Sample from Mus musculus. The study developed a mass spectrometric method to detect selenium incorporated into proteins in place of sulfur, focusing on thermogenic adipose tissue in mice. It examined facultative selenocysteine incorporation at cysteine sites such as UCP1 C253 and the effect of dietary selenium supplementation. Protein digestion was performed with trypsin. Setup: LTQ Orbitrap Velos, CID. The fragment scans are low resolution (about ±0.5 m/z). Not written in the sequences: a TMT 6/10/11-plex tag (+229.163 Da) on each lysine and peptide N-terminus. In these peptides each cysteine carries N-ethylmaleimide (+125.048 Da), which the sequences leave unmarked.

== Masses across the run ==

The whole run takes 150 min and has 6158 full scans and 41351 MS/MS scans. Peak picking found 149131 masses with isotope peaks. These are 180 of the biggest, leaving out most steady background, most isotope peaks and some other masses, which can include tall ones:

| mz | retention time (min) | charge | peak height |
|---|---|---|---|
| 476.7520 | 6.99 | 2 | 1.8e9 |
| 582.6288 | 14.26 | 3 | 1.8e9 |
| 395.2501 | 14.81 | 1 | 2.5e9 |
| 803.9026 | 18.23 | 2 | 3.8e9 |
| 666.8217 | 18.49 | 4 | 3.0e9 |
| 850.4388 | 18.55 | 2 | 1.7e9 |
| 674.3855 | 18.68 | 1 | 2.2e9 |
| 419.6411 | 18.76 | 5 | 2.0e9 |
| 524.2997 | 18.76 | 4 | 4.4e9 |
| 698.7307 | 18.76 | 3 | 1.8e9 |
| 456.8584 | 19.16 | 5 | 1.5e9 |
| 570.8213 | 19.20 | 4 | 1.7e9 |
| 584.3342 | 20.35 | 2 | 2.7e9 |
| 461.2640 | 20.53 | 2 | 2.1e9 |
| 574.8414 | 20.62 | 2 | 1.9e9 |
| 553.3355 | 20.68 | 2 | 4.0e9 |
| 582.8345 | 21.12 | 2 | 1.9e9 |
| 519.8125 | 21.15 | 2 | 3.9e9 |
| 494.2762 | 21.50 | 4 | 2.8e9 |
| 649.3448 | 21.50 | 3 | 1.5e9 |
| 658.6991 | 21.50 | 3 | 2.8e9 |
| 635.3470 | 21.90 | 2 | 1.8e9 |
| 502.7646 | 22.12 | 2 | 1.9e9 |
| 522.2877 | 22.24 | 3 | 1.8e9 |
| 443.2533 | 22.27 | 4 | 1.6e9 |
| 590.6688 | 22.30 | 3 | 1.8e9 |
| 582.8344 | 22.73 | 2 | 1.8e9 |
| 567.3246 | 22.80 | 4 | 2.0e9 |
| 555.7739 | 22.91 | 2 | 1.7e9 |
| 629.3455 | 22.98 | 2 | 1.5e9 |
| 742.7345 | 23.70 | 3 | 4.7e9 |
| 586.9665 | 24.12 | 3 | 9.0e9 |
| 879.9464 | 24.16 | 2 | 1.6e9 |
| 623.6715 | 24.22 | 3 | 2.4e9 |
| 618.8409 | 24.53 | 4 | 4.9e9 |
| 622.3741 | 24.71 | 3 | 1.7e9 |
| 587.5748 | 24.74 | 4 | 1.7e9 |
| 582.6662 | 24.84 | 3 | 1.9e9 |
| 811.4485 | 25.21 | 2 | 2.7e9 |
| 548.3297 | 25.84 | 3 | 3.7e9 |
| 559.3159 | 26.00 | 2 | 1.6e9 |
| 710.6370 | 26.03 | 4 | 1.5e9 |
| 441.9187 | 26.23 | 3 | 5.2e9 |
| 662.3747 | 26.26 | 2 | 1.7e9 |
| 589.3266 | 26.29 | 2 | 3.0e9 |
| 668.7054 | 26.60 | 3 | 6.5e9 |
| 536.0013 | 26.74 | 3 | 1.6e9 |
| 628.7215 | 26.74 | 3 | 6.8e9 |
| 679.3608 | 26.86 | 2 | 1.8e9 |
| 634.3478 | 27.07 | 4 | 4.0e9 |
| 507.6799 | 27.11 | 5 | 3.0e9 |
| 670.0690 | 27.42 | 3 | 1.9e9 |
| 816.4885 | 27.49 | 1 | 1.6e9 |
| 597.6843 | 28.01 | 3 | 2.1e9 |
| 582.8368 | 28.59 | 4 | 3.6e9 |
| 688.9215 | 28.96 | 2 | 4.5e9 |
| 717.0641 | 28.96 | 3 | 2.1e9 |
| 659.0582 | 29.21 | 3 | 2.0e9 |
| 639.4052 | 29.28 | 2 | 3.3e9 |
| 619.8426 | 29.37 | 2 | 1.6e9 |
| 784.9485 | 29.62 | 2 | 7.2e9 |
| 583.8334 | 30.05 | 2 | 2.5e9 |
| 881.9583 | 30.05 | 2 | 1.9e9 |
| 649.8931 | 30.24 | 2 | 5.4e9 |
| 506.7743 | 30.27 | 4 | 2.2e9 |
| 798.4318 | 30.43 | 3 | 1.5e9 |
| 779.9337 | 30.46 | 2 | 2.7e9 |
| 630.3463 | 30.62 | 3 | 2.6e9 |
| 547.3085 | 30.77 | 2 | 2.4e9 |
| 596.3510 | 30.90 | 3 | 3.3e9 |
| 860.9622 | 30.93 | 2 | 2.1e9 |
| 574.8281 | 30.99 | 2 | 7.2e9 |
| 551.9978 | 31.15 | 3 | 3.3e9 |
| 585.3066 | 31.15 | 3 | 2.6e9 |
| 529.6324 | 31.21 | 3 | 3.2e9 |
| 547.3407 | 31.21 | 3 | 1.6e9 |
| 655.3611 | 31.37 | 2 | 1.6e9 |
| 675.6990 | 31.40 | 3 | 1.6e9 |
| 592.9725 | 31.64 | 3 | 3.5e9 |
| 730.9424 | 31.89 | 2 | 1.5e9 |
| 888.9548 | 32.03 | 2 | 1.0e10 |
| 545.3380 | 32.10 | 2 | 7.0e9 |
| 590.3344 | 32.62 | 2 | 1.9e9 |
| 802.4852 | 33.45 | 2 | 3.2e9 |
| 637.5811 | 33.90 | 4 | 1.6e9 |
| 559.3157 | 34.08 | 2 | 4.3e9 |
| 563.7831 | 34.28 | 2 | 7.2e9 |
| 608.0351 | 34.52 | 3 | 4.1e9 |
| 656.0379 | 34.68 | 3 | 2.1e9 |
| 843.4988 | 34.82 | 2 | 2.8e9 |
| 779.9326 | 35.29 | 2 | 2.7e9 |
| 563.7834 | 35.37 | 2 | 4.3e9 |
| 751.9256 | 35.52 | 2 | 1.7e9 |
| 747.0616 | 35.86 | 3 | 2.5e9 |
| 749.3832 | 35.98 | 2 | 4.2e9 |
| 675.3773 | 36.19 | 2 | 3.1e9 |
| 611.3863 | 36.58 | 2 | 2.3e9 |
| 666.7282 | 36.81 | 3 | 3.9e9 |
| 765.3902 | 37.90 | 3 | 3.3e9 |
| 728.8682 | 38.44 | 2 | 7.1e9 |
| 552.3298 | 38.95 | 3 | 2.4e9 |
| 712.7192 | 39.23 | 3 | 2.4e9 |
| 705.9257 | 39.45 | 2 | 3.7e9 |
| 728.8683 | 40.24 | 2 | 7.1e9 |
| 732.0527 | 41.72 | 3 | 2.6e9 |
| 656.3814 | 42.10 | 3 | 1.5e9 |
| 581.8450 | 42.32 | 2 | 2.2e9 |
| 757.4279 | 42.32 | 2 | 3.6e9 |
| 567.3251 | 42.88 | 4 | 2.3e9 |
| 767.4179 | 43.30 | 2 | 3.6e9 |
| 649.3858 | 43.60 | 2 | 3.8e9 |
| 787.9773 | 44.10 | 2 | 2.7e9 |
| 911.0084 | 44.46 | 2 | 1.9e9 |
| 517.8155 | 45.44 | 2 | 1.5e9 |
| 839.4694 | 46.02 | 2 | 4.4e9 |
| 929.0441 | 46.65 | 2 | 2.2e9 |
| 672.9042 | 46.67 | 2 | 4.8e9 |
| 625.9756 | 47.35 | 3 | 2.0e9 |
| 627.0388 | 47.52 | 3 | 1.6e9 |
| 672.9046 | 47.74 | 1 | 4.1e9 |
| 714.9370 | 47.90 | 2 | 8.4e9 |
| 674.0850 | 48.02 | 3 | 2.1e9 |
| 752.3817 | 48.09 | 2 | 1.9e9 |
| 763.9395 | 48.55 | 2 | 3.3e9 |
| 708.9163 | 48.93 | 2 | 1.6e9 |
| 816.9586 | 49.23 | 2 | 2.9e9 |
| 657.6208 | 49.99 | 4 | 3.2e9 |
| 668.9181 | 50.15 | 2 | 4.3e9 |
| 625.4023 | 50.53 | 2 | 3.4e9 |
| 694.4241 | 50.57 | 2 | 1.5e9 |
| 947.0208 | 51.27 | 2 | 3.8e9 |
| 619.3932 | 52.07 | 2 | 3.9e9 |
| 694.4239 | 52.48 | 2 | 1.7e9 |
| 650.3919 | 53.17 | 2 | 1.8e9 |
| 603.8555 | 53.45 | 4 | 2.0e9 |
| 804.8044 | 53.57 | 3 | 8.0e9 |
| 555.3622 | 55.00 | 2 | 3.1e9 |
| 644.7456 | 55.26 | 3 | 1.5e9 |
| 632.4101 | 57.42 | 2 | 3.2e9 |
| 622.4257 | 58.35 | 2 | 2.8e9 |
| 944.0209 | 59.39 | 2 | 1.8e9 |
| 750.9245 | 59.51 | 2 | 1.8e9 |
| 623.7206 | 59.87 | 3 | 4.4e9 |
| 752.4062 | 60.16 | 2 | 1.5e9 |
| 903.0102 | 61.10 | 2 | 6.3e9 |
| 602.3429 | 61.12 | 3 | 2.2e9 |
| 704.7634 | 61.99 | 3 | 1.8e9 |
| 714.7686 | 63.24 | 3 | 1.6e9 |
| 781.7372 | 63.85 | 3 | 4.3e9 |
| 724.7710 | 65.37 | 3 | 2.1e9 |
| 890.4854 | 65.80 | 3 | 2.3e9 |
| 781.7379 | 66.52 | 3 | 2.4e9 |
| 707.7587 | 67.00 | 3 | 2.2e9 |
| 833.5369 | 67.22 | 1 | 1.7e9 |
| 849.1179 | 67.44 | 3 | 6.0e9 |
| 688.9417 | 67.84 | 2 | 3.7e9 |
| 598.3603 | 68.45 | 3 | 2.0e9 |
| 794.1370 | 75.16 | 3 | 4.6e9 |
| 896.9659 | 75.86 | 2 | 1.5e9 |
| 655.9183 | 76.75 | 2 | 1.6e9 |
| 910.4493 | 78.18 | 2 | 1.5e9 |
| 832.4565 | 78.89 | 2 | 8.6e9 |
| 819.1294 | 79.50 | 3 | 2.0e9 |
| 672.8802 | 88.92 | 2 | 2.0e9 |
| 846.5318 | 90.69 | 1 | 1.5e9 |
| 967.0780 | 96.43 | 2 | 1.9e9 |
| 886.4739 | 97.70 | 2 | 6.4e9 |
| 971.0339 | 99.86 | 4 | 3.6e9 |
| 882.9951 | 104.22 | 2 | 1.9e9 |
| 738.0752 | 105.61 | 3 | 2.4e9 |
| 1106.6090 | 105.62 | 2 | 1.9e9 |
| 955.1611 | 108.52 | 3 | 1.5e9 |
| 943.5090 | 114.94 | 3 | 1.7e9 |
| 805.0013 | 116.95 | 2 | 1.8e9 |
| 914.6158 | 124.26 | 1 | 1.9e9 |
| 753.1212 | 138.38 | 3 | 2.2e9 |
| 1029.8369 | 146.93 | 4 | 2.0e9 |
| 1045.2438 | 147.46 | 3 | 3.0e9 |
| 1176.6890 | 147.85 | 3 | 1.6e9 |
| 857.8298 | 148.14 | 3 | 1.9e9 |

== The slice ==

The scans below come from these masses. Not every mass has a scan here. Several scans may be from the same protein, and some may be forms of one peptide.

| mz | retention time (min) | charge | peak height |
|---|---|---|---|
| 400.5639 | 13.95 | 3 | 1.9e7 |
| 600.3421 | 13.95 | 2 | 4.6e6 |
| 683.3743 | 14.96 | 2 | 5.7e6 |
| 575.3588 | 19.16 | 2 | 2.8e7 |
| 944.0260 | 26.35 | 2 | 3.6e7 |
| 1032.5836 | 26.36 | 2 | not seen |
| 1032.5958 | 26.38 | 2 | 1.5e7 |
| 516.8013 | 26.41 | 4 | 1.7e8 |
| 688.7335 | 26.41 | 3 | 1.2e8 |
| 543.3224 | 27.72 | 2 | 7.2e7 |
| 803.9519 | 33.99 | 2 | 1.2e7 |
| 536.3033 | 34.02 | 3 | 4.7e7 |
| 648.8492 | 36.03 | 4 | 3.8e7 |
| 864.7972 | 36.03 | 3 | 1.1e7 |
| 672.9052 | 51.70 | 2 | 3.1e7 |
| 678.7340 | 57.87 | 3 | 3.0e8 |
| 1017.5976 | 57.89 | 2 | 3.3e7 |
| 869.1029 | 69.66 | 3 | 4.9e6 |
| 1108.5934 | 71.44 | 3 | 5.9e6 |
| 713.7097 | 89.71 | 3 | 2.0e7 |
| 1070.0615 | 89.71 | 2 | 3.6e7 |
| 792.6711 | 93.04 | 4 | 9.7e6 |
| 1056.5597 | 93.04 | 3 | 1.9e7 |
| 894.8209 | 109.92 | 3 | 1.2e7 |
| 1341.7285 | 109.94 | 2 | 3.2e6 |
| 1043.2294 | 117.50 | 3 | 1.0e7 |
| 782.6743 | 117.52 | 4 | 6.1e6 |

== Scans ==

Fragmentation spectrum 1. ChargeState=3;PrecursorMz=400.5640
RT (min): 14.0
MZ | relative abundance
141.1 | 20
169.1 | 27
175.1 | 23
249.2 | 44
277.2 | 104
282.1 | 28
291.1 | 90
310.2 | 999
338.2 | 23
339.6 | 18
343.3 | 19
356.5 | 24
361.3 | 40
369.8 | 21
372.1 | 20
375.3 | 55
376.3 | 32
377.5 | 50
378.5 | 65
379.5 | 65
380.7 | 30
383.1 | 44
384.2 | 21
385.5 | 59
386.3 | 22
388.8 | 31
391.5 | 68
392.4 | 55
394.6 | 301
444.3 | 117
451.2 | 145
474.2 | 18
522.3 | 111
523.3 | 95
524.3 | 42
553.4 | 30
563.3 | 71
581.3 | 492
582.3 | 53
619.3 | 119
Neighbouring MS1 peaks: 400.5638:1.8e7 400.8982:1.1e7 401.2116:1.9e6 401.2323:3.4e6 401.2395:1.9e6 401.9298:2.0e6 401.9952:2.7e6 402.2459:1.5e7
Best match: VDHPALYR, 99%
Protein: Mitochondrial tRNA-specific 2-thiouridylase 1 (Trmu, Q9DAT5)
Peak labels: 175.1: y1, 291.1: b3 2+ or y7 3+, 310.2: y5 2+, 338.2: y2, 375.3: b5 2+, 394.6: prec-H2O 3+, 444.3: b2, 451.2: y3, 522.3: y4, 553.4: a3, 563.3: b3-H2O, 581.3: b3, 582.3: b3 13C, 619.3: y5

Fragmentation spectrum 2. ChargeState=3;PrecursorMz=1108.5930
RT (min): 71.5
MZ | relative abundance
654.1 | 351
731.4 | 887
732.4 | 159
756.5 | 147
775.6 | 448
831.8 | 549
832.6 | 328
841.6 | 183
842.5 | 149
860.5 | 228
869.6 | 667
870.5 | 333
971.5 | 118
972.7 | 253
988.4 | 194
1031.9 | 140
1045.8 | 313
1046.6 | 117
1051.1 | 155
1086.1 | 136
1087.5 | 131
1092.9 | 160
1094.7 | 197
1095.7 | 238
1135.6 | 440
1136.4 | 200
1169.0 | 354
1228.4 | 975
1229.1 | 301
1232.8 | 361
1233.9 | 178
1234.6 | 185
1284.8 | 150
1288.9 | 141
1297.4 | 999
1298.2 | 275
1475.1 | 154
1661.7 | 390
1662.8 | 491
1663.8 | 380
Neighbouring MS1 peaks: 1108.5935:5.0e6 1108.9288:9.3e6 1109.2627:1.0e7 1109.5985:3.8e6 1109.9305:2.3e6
Best match: RVSAILPGAPDNELPSNEVFQEPEEK, 90%
Protein: Protein Niban 1 (Niban1, Q3UW53)
Peak labels: 654.1: b11 2+, 731.4: y4, 732.4: y4 13C, 756.5: b5, 775.6: b13 2+, 831.8: b14 2+ or y12 2+, 841.6: a6, 860.5: y5, 869.6: b6, 870.5: b6 13C, 971.5: y6-NH3, 988.4: y6, 1045.8: b18 2+, 1086.1: b19-H2O 2+, 1094.7: b9, 1135.6: y7, 1136.4: y7 13C, 1169.0: b20 2+, 1228.4: y20 2+, 1232.8: b21 2+, 1234.6: y8, 1284.8: y21 2+, 1297.4: b22 2+, 1475.1: b25 2+, 1661.7: y12, 1662.8: b14, 1663.8: b14 13C

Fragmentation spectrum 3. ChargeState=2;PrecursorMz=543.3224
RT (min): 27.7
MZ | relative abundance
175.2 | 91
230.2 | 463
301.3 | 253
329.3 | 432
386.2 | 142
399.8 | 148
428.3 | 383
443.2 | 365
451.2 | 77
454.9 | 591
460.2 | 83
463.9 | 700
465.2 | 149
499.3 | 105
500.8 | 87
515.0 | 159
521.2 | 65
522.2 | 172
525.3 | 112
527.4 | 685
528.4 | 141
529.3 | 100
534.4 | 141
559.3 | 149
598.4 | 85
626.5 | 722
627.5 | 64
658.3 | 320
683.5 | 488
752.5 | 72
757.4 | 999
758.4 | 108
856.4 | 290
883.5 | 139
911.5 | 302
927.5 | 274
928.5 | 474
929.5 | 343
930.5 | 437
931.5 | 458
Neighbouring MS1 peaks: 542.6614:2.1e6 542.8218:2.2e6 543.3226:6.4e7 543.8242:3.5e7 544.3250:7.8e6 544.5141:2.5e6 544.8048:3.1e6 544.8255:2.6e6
Best match: VVVVGCR, 99%
Protein: Quinone oxidoreductase (Cryz, P47199)
Peak labels: 175.2: y1, 301.3: a1, 329.3: b1, 386.2: y2-NH3, 428.3: b2, 443.2: y3-NH3, 460.2: y3, 499.3: a3, 527.4: b3, 528.4: b3 13C, 534.4: prec-H2O 2+, 559.3: y4, 598.4: a4, 626.5: b4, 627.5: b4 13C, 658.3: y5, 683.5: b5, 757.4: y6, 758.4: y6 13C, 911.5: b6

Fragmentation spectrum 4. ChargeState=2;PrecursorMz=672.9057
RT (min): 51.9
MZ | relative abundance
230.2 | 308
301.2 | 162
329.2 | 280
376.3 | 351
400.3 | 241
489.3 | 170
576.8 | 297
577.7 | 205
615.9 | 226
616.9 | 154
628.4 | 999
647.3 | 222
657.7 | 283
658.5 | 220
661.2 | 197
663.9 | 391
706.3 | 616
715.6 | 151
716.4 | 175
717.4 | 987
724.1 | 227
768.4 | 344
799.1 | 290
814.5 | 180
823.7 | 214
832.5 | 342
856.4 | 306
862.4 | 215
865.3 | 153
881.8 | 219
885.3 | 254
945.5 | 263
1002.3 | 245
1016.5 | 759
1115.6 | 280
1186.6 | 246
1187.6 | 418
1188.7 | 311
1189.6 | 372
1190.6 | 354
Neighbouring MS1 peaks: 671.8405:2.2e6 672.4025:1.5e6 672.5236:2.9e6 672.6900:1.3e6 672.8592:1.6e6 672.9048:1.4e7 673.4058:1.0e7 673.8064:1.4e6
Best match: VALDCIK, 99%
Protein: Golgi-specific brefeldin A-resistance guanine nucleotide exchange factor 1 (Gbf1, Q6DFZ1)
Peak labels: 301.2: a1, 329.2: b1, 376.3: y1, 400.3: b2, 489.3: y2, 628.4: b4, 663.9: prec-H2O 2+, 717.4: y3, 814.5: y4-H2O, 832.5: y4, 856.4: b5, 945.5: y5, 1016.5: y6

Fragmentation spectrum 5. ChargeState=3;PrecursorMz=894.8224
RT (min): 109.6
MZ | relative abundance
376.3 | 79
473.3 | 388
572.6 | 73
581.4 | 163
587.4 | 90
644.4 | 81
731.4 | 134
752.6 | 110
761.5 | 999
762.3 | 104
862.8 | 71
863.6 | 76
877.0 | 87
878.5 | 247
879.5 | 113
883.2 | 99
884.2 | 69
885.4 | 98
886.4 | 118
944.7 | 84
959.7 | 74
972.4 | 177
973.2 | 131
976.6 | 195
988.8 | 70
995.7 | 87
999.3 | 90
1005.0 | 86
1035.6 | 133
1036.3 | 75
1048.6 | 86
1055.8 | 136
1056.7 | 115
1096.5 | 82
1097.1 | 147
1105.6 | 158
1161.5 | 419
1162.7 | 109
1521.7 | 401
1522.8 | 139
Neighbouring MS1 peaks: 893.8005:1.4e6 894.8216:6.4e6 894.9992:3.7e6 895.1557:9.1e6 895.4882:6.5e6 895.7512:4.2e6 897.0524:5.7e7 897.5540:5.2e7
Best match: FTALSSESIENLPSVFGSNPK, 90%
Protein: Golgi-specific brefeldin A-resistance guanine nucleotide exchange factor 1 (Gbf1, Q6DFZ1)
Peak labels: 376.3: y1, 473.3: y2, 581.4: y9 2+, 587.4: y3, 644.4: b4-H2O, 731.4: y5, 752.6: b12-H2O 2+, 761.5: b12 2+, 878.5: y6, 879.5: y6 13C, 976.6: b16 2+, 1005.0: b17 2+, 1048.6: b18 2+, 1096.5: b19-H2O 2+, 1105.6: b19 2+, 1161.5: y9, 1162.7: y9 13C, 1521.7: b12, 1522.8: b12 13C

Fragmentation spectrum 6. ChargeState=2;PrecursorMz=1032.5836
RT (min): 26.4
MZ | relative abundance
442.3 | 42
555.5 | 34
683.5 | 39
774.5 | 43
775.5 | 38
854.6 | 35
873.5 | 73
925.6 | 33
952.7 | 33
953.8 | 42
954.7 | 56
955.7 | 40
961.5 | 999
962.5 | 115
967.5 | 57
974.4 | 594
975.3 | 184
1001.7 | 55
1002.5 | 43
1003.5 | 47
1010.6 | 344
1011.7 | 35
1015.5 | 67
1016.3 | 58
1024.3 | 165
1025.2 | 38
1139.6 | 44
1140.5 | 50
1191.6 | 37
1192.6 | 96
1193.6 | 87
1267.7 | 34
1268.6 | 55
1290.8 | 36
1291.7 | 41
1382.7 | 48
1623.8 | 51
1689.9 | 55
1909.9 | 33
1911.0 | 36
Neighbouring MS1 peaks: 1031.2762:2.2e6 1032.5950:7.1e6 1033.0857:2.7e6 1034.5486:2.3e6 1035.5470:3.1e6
Best match: LVLQNGAHEVFNHK, 90%
Protein: Quinone oxidoreductase (Cryz, P47199)
Peak labels: 442.3: b2, 555.5: b3, 683.5: b4, 774.5: y4, 854.6: b6, 873.5: y5, 925.6: b7, 1002.5: y6, 1024.3: prec-NH3 2+, 1139.6: y7, 1191.6: b9, 1192.6: y8-H2O, 1267.7: y9, 1290.8: b10

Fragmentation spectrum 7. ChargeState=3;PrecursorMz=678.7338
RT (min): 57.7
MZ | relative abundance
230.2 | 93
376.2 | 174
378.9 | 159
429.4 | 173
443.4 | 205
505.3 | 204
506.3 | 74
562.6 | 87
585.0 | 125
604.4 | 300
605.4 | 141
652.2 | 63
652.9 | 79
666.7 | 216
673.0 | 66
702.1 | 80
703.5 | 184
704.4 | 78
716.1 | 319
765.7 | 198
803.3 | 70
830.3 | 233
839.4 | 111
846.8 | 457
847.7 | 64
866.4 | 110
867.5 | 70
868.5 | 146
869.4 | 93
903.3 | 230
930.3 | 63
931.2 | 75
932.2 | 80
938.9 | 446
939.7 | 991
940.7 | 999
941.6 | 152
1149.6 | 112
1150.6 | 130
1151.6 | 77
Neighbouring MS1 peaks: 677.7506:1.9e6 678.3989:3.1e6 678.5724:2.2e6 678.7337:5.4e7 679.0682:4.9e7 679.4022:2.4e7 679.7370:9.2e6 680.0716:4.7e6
Best match: ISGLREPWYVVEK, 99%
Protein: Mitochondrial tRNA-specific 2-thiouridylase 1 (Trmu, Q9DAT5)
Peak labels: 376.2: y1, 378.9: b5 2+, 443.4: b6 2+, 505.3: y2, 506.3: y2 13C, 585.0: b8 2+, 604.4: y3, 605.4: y3 13C, 666.7: b9 2+, 673.0: prec-H2O 3+, 703.5: y4, 704.4: y4 13C, 716.1: b10 2+, 765.7: b11 2+ or y10-H2O 2+, 830.3: b12 2+, 846.8: y12 2+, 866.4: y5, 868.5: b6-NH3, 869.4: b6-NH3 13C, 1149.6: y7, 1150.6: b8-H2O

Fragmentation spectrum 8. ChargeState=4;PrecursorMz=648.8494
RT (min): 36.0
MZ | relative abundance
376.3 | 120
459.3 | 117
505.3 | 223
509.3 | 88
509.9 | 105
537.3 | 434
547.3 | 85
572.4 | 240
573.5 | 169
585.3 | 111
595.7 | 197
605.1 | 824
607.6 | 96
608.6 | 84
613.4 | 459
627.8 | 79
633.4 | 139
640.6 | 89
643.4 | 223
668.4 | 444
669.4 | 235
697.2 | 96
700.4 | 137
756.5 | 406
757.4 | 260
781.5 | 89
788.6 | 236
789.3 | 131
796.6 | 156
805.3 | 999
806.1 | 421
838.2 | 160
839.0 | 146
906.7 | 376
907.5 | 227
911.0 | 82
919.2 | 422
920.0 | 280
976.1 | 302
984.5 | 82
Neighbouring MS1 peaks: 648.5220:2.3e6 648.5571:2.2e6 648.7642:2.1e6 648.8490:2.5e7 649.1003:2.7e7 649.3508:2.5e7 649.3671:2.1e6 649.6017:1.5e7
Best match: TQIAICPNNHEVHIYEK, 99%
Protein: Actin-related protein 2/3 complex subunit 1B (Arpc1b, Q9WV32)
Peak labels: 376.3: y1, 459.3: b2, 505.3: y2, 509.3: y6 2+, 537.3: y11 3+, 572.4: b3, 613.4: y12 3+, 643.4: b4, 668.4: y3, 669.4: y3 13C, 756.5: b5 or y10 2+, 781.5: y4, 788.6: b11 2+, 805.3: y11 2+, 838.2: b12 2+, 906.7: b13 2+, 919.2: y12 2+, 984.5: b6

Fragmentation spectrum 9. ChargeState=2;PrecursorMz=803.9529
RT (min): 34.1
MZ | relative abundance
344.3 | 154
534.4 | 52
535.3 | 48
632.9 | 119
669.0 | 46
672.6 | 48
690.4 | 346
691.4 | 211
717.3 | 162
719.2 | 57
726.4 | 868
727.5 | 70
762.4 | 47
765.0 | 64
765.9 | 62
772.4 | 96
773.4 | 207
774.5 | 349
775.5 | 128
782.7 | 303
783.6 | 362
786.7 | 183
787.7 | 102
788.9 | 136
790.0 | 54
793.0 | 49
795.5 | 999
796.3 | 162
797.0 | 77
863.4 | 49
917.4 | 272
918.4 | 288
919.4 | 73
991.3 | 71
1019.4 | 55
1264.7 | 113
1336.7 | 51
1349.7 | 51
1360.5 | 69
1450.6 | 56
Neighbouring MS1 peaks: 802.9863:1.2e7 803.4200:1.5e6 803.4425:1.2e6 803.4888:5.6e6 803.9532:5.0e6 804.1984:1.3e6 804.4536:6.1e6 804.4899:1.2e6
Best match: NPTFLDYVRPR, 90%
Protein: Sterol O-acyltransferase 1 (Soat1, Q61263)
Peak labels: 344.3: b1, 690.4: y5, 717.3: b10 2+, 774.5: a5, 917.4: b6, 918.4: y7, 919.4: y7 13C

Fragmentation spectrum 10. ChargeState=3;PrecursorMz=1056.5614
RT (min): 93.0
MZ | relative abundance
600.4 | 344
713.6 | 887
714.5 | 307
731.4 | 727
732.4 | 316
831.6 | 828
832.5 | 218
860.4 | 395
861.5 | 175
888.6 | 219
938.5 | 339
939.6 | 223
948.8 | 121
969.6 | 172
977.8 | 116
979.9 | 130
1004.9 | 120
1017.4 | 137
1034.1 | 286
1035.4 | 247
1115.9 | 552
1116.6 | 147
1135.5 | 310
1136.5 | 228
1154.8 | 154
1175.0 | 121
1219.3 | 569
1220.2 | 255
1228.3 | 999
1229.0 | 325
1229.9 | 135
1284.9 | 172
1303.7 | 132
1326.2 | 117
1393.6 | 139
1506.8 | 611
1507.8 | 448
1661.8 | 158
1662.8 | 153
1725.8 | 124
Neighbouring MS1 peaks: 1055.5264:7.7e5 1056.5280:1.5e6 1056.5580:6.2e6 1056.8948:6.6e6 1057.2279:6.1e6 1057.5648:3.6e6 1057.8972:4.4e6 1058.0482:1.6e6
Relative to scan 2, the neutral mass is about 156.09 Da lighter. Shared peaks include scan 2's y4, y5, y7, y12, y20 2+ and y21 2+. Shifted by that mass, divided by the ion's charge: scan 2's b5 to 600.4 (b4 here), b6 to 713.6 (b5 here), b9 to 938.5 (b8 here), b14 to 1506.8 (b13 here), b21 2+ to 1154.8 (b20 2+ here).
Best match: VSAILPGAPDNELPSNEVFQEPEEK, 90%
Protein: Protein Niban 1 (Niban1, Q3UW53)
Peak labels: 600.4: b4, 713.6: b5, 714.5: b5 13C, 731.4: y4, 732.4: y4 13C, 831.6: y12 2+, 860.4: y5, 861.5: y5 13C, 938.5: b8, 939.6: b8 13C, 1017.4: b18 2+, 1115.9: y17 2+, 1135.5: y7, 1136.5: y7 13C, 1154.8: b20 2+, 1219.3: b21 2+, 1228.3: y20 2+, 1284.9: y21 2+, 1393.6: b12, 1506.8: b13, 1507.8: b13 13C, 1661.8: y12, 1662.8: y12 13C

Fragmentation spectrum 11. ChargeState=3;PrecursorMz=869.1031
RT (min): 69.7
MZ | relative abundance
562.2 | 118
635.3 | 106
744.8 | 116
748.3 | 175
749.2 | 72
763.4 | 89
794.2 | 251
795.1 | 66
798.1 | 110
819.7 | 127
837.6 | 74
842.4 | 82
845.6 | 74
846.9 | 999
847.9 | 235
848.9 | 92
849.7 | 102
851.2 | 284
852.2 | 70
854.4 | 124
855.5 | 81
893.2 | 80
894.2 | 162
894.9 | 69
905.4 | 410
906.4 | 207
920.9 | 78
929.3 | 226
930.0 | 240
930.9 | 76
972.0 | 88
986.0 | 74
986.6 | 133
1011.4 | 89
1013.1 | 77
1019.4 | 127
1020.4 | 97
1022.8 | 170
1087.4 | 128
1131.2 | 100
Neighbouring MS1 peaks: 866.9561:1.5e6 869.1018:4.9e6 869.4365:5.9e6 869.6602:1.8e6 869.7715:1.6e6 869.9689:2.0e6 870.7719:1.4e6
Best match: AAGSFLEPTQQQVEAAWESGGGR, 90%
Protein: Protein phosphatase 1 regulatory subunit 3F (Ppp1r3f, Q9JIG4)
Peak labels: 562.2: y6, 748.3: y7, 749.2: y7 13C, 794.2: b13 2+, 851.2: y16 2+, 894.2: b15 2+, 905.4: b7, 906.4: b7 13C, 972.0: y18 2+, 1019.4: y10, 1020.4: y10 13C, 1022.8: b17 2+

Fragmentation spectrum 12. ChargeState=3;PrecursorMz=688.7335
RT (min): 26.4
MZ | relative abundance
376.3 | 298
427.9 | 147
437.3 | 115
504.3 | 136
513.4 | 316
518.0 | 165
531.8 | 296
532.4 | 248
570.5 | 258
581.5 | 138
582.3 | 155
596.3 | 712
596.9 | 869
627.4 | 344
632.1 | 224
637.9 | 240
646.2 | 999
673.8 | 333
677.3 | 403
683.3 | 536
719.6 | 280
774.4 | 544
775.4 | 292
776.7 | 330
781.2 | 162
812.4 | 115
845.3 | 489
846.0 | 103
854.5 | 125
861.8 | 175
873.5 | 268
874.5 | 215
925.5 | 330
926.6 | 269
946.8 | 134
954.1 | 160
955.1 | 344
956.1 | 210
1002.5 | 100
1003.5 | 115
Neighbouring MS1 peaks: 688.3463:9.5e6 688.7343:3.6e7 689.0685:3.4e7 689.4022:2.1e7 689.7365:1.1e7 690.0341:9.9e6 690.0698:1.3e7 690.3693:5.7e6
The same neutral mass as scan 6, in a different charge state and at about the same time. The peaks in common include scan 6's b6, b7, y4, y5 and y6.
Best match: LVLQNGAHEVFNHK, 99%
Protein: Quinone oxidoreductase (Cryz, P47199)
Peak labels: 376.3: y1, 437.3: y5 2+, 513.4: y2, 531.8: b8 2+, 570.5: y7 2+, 596.3: b9 2+, 627.4: y3, 646.2: b10 2+, 719.6: b11 2+, 774.4: y4, 775.4: y4 13C, 776.7: b12 2+, 812.4: y12 2+, 845.3: b13 2+, 854.5: b6, 861.8: y13 2+, 873.5: y5, 925.5: b7, 1002.5: y6

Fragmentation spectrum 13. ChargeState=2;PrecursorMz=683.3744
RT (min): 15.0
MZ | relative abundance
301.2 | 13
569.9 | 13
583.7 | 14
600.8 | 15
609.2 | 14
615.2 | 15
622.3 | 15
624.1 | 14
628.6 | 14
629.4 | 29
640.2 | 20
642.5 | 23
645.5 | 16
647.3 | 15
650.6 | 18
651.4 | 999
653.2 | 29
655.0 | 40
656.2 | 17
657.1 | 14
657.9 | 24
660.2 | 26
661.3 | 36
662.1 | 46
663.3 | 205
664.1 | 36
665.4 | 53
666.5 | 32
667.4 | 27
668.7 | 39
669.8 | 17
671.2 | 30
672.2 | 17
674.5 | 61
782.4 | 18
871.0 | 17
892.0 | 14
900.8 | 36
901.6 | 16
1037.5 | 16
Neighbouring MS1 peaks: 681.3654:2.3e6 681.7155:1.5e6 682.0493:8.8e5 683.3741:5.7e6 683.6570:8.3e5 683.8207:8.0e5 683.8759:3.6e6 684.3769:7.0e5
Best match: VATM[+15.9949]LATGSNR, 50%
Protein: Growth hormone-inducible transmembrane protein (Ghitm, Q91VC9), if the peptide is right
Peak labels: 674.5: prec-H2O 2+

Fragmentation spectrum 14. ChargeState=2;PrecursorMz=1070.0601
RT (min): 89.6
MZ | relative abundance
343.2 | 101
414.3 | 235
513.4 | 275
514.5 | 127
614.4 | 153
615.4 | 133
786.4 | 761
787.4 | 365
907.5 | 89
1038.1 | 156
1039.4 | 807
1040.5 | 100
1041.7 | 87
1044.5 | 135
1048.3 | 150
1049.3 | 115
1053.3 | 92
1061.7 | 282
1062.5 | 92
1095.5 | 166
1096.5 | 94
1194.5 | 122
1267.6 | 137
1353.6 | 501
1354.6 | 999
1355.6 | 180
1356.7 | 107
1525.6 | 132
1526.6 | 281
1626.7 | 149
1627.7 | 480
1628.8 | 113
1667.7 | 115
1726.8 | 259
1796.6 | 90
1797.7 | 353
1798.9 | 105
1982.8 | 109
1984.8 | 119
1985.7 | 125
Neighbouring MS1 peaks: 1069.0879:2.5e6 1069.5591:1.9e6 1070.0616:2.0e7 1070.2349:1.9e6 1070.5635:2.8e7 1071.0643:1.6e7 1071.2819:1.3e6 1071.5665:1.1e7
Best match: IAVTGDSGNGMSSFINALR, 90%
Protein: Immunity-related GTPase family M protein 3 (Igtp, Q9DCE9) (or a close relative)
Peak labels: 343.2: b1, 414.3: b2, 513.4: b3, 514.5: b3 13C, 614.4: b4, 786.4: b6, 787.4: b6 13C, 907.5: y8, 1044.5: b9, 1095.5: y10, 1096.5: y10 13C, 1353.6: y13, 1525.6: y15, 1626.7: y16, 1796.6: y18

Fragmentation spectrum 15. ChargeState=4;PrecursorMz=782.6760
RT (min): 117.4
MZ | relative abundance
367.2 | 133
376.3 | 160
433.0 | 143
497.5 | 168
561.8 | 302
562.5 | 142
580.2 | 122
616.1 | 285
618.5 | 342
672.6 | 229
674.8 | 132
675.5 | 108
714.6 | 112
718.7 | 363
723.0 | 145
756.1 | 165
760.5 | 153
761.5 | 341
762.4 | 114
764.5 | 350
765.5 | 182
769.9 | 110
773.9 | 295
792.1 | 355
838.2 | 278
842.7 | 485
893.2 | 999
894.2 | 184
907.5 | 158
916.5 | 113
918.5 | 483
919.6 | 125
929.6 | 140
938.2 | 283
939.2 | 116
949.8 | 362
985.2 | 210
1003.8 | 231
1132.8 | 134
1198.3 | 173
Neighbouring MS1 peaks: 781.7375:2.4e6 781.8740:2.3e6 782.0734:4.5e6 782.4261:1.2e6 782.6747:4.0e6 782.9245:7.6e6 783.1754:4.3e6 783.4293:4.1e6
Best match: SASLDNGGCALTTFSILEEMKK, 99%
Protein: Sterol O-acyltransferase 1 (Soat1, Q61263)
Peak labels: 367.2: y2 2+, 376.3: y1, 433.0: y3 2+, 497.5: y4 2+, 561.8: y5 2+, 618.5: y6 2+, 672.6: b11 2+, 674.8: y7 2+, 718.7: y8 2+, 723.0: b12 2+, 764.5: b13-H2O 2+, 792.1: y9 2+, 838.2: b14-H2O 2+, 842.7: y10 2+, 893.2: y11 2+, 938.2: b16-H2O 2+ or y21 3+, 949.8: y12 2+, 985.2: y13 2+, 1003.8: b17 2+, 1132.8: b19 2+, 1198.3: b20 2+

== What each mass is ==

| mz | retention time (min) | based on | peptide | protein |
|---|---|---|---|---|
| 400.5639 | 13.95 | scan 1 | VDHPALYR | Trmu |
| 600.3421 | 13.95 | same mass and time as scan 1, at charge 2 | VDHPALYR | Trmu |
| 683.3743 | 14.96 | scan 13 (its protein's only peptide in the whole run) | VATM[+15.9949]LATGSNR (only a guess) | Ghitm, if the peptide is right (rests on one peptide) |
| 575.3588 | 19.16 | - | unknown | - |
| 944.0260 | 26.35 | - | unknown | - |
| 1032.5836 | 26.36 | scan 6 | LVLQNGAHEVFNHK | Cryz |
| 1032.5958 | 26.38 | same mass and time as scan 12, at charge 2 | LVLQNGAHEVFNHK | Cryz |
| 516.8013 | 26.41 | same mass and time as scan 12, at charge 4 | LVLQNGAHEVFNHK | Cryz |
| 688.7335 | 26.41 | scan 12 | LVLQNGAHEVFNHK | Cryz |
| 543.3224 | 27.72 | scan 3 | VVVVGCR | Cryz |
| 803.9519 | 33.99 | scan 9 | NPTFLDYVRPR | Soat1 |
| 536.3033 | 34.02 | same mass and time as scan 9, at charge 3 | NPTFLDYVRPR | Soat1 |
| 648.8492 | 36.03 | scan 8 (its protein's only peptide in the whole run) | TQIAICPNNHEVHIYEK | Arpc1b (rests on one peptide) |
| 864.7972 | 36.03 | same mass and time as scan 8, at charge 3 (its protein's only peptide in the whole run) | TQIAICPNNHEVHIYEK | Arpc1b (rests on one peptide) |
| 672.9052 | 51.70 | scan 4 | VALDCIK | Gbf1 |
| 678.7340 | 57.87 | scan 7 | ISGLREPWYVVEK | Trmu |
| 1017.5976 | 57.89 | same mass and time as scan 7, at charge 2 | ISGLREPWYVVEK | Trmu |
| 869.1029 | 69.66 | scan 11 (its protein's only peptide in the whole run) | AAGSFLEPTQQQVEAAWESGGGR | Ppp1r3f (rests on one peptide) |
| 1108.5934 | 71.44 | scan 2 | RVSAILPGAPDNELPSNEVFQEPEEK | Niban1 |
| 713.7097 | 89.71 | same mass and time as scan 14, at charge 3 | IAVTGDSGNGMSSFINALR | Igtp (or a close relative) |
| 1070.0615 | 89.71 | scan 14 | IAVTGDSGNGMSSFINALR | Igtp (or a close relative) |
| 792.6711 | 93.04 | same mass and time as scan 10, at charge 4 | VSAILPGAPDNELPSNEVFQEPEEK | Niban1 |
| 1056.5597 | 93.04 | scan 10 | VSAILPGAPDNELPSNEVFQEPEEK | Niban1 |
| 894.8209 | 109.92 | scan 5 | FTALSSESIENLPSVFGSNPK | Gbf1 |
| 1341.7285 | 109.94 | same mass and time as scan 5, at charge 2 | FTALSSESIENLPSVFGSNPK | Gbf1 |
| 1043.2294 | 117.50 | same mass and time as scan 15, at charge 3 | SASLDNGGCALTTFSILEEMKK | Soat1 |
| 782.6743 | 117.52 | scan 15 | SASLDNGGCALTTFSILEEMKK | Soat1 |

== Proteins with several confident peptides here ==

- Scans 1 and 7: 2 peptides of Mitochondrial tRNA-specific 2-thiouridylase 1 (Trmu, Q9DAT5). These scans cover residues 270-282 and 295-302 of its 417 residues.
- Scans 2 and 10: 2 peptides of Protein Niban 1 (Niban1, Q3UW53). These scans cover residues 599-624 of its 926 residues.
- Scans 3, 6 and 12: 2 peptides of Quinone oxidoreductase (Cryz, P47199). These scans cover residues 188-201 and 245-251 of its 331 residues.
- Scans 4 and 5: 2 peptides of Golgi-specific brefeldin A-resistance guanine nucleotide exchange factor 1 (Gbf1, Q6DFZ1). These scans cover residues 984-1004 and 1106-1112 of its 1861 residues.
- Scans 9 and 15: 2 peptides of Sterol O-acyltransferase 1 (Soat1, Q61263). These scans cover residues 74-95 and 522-532 of its 540 residues.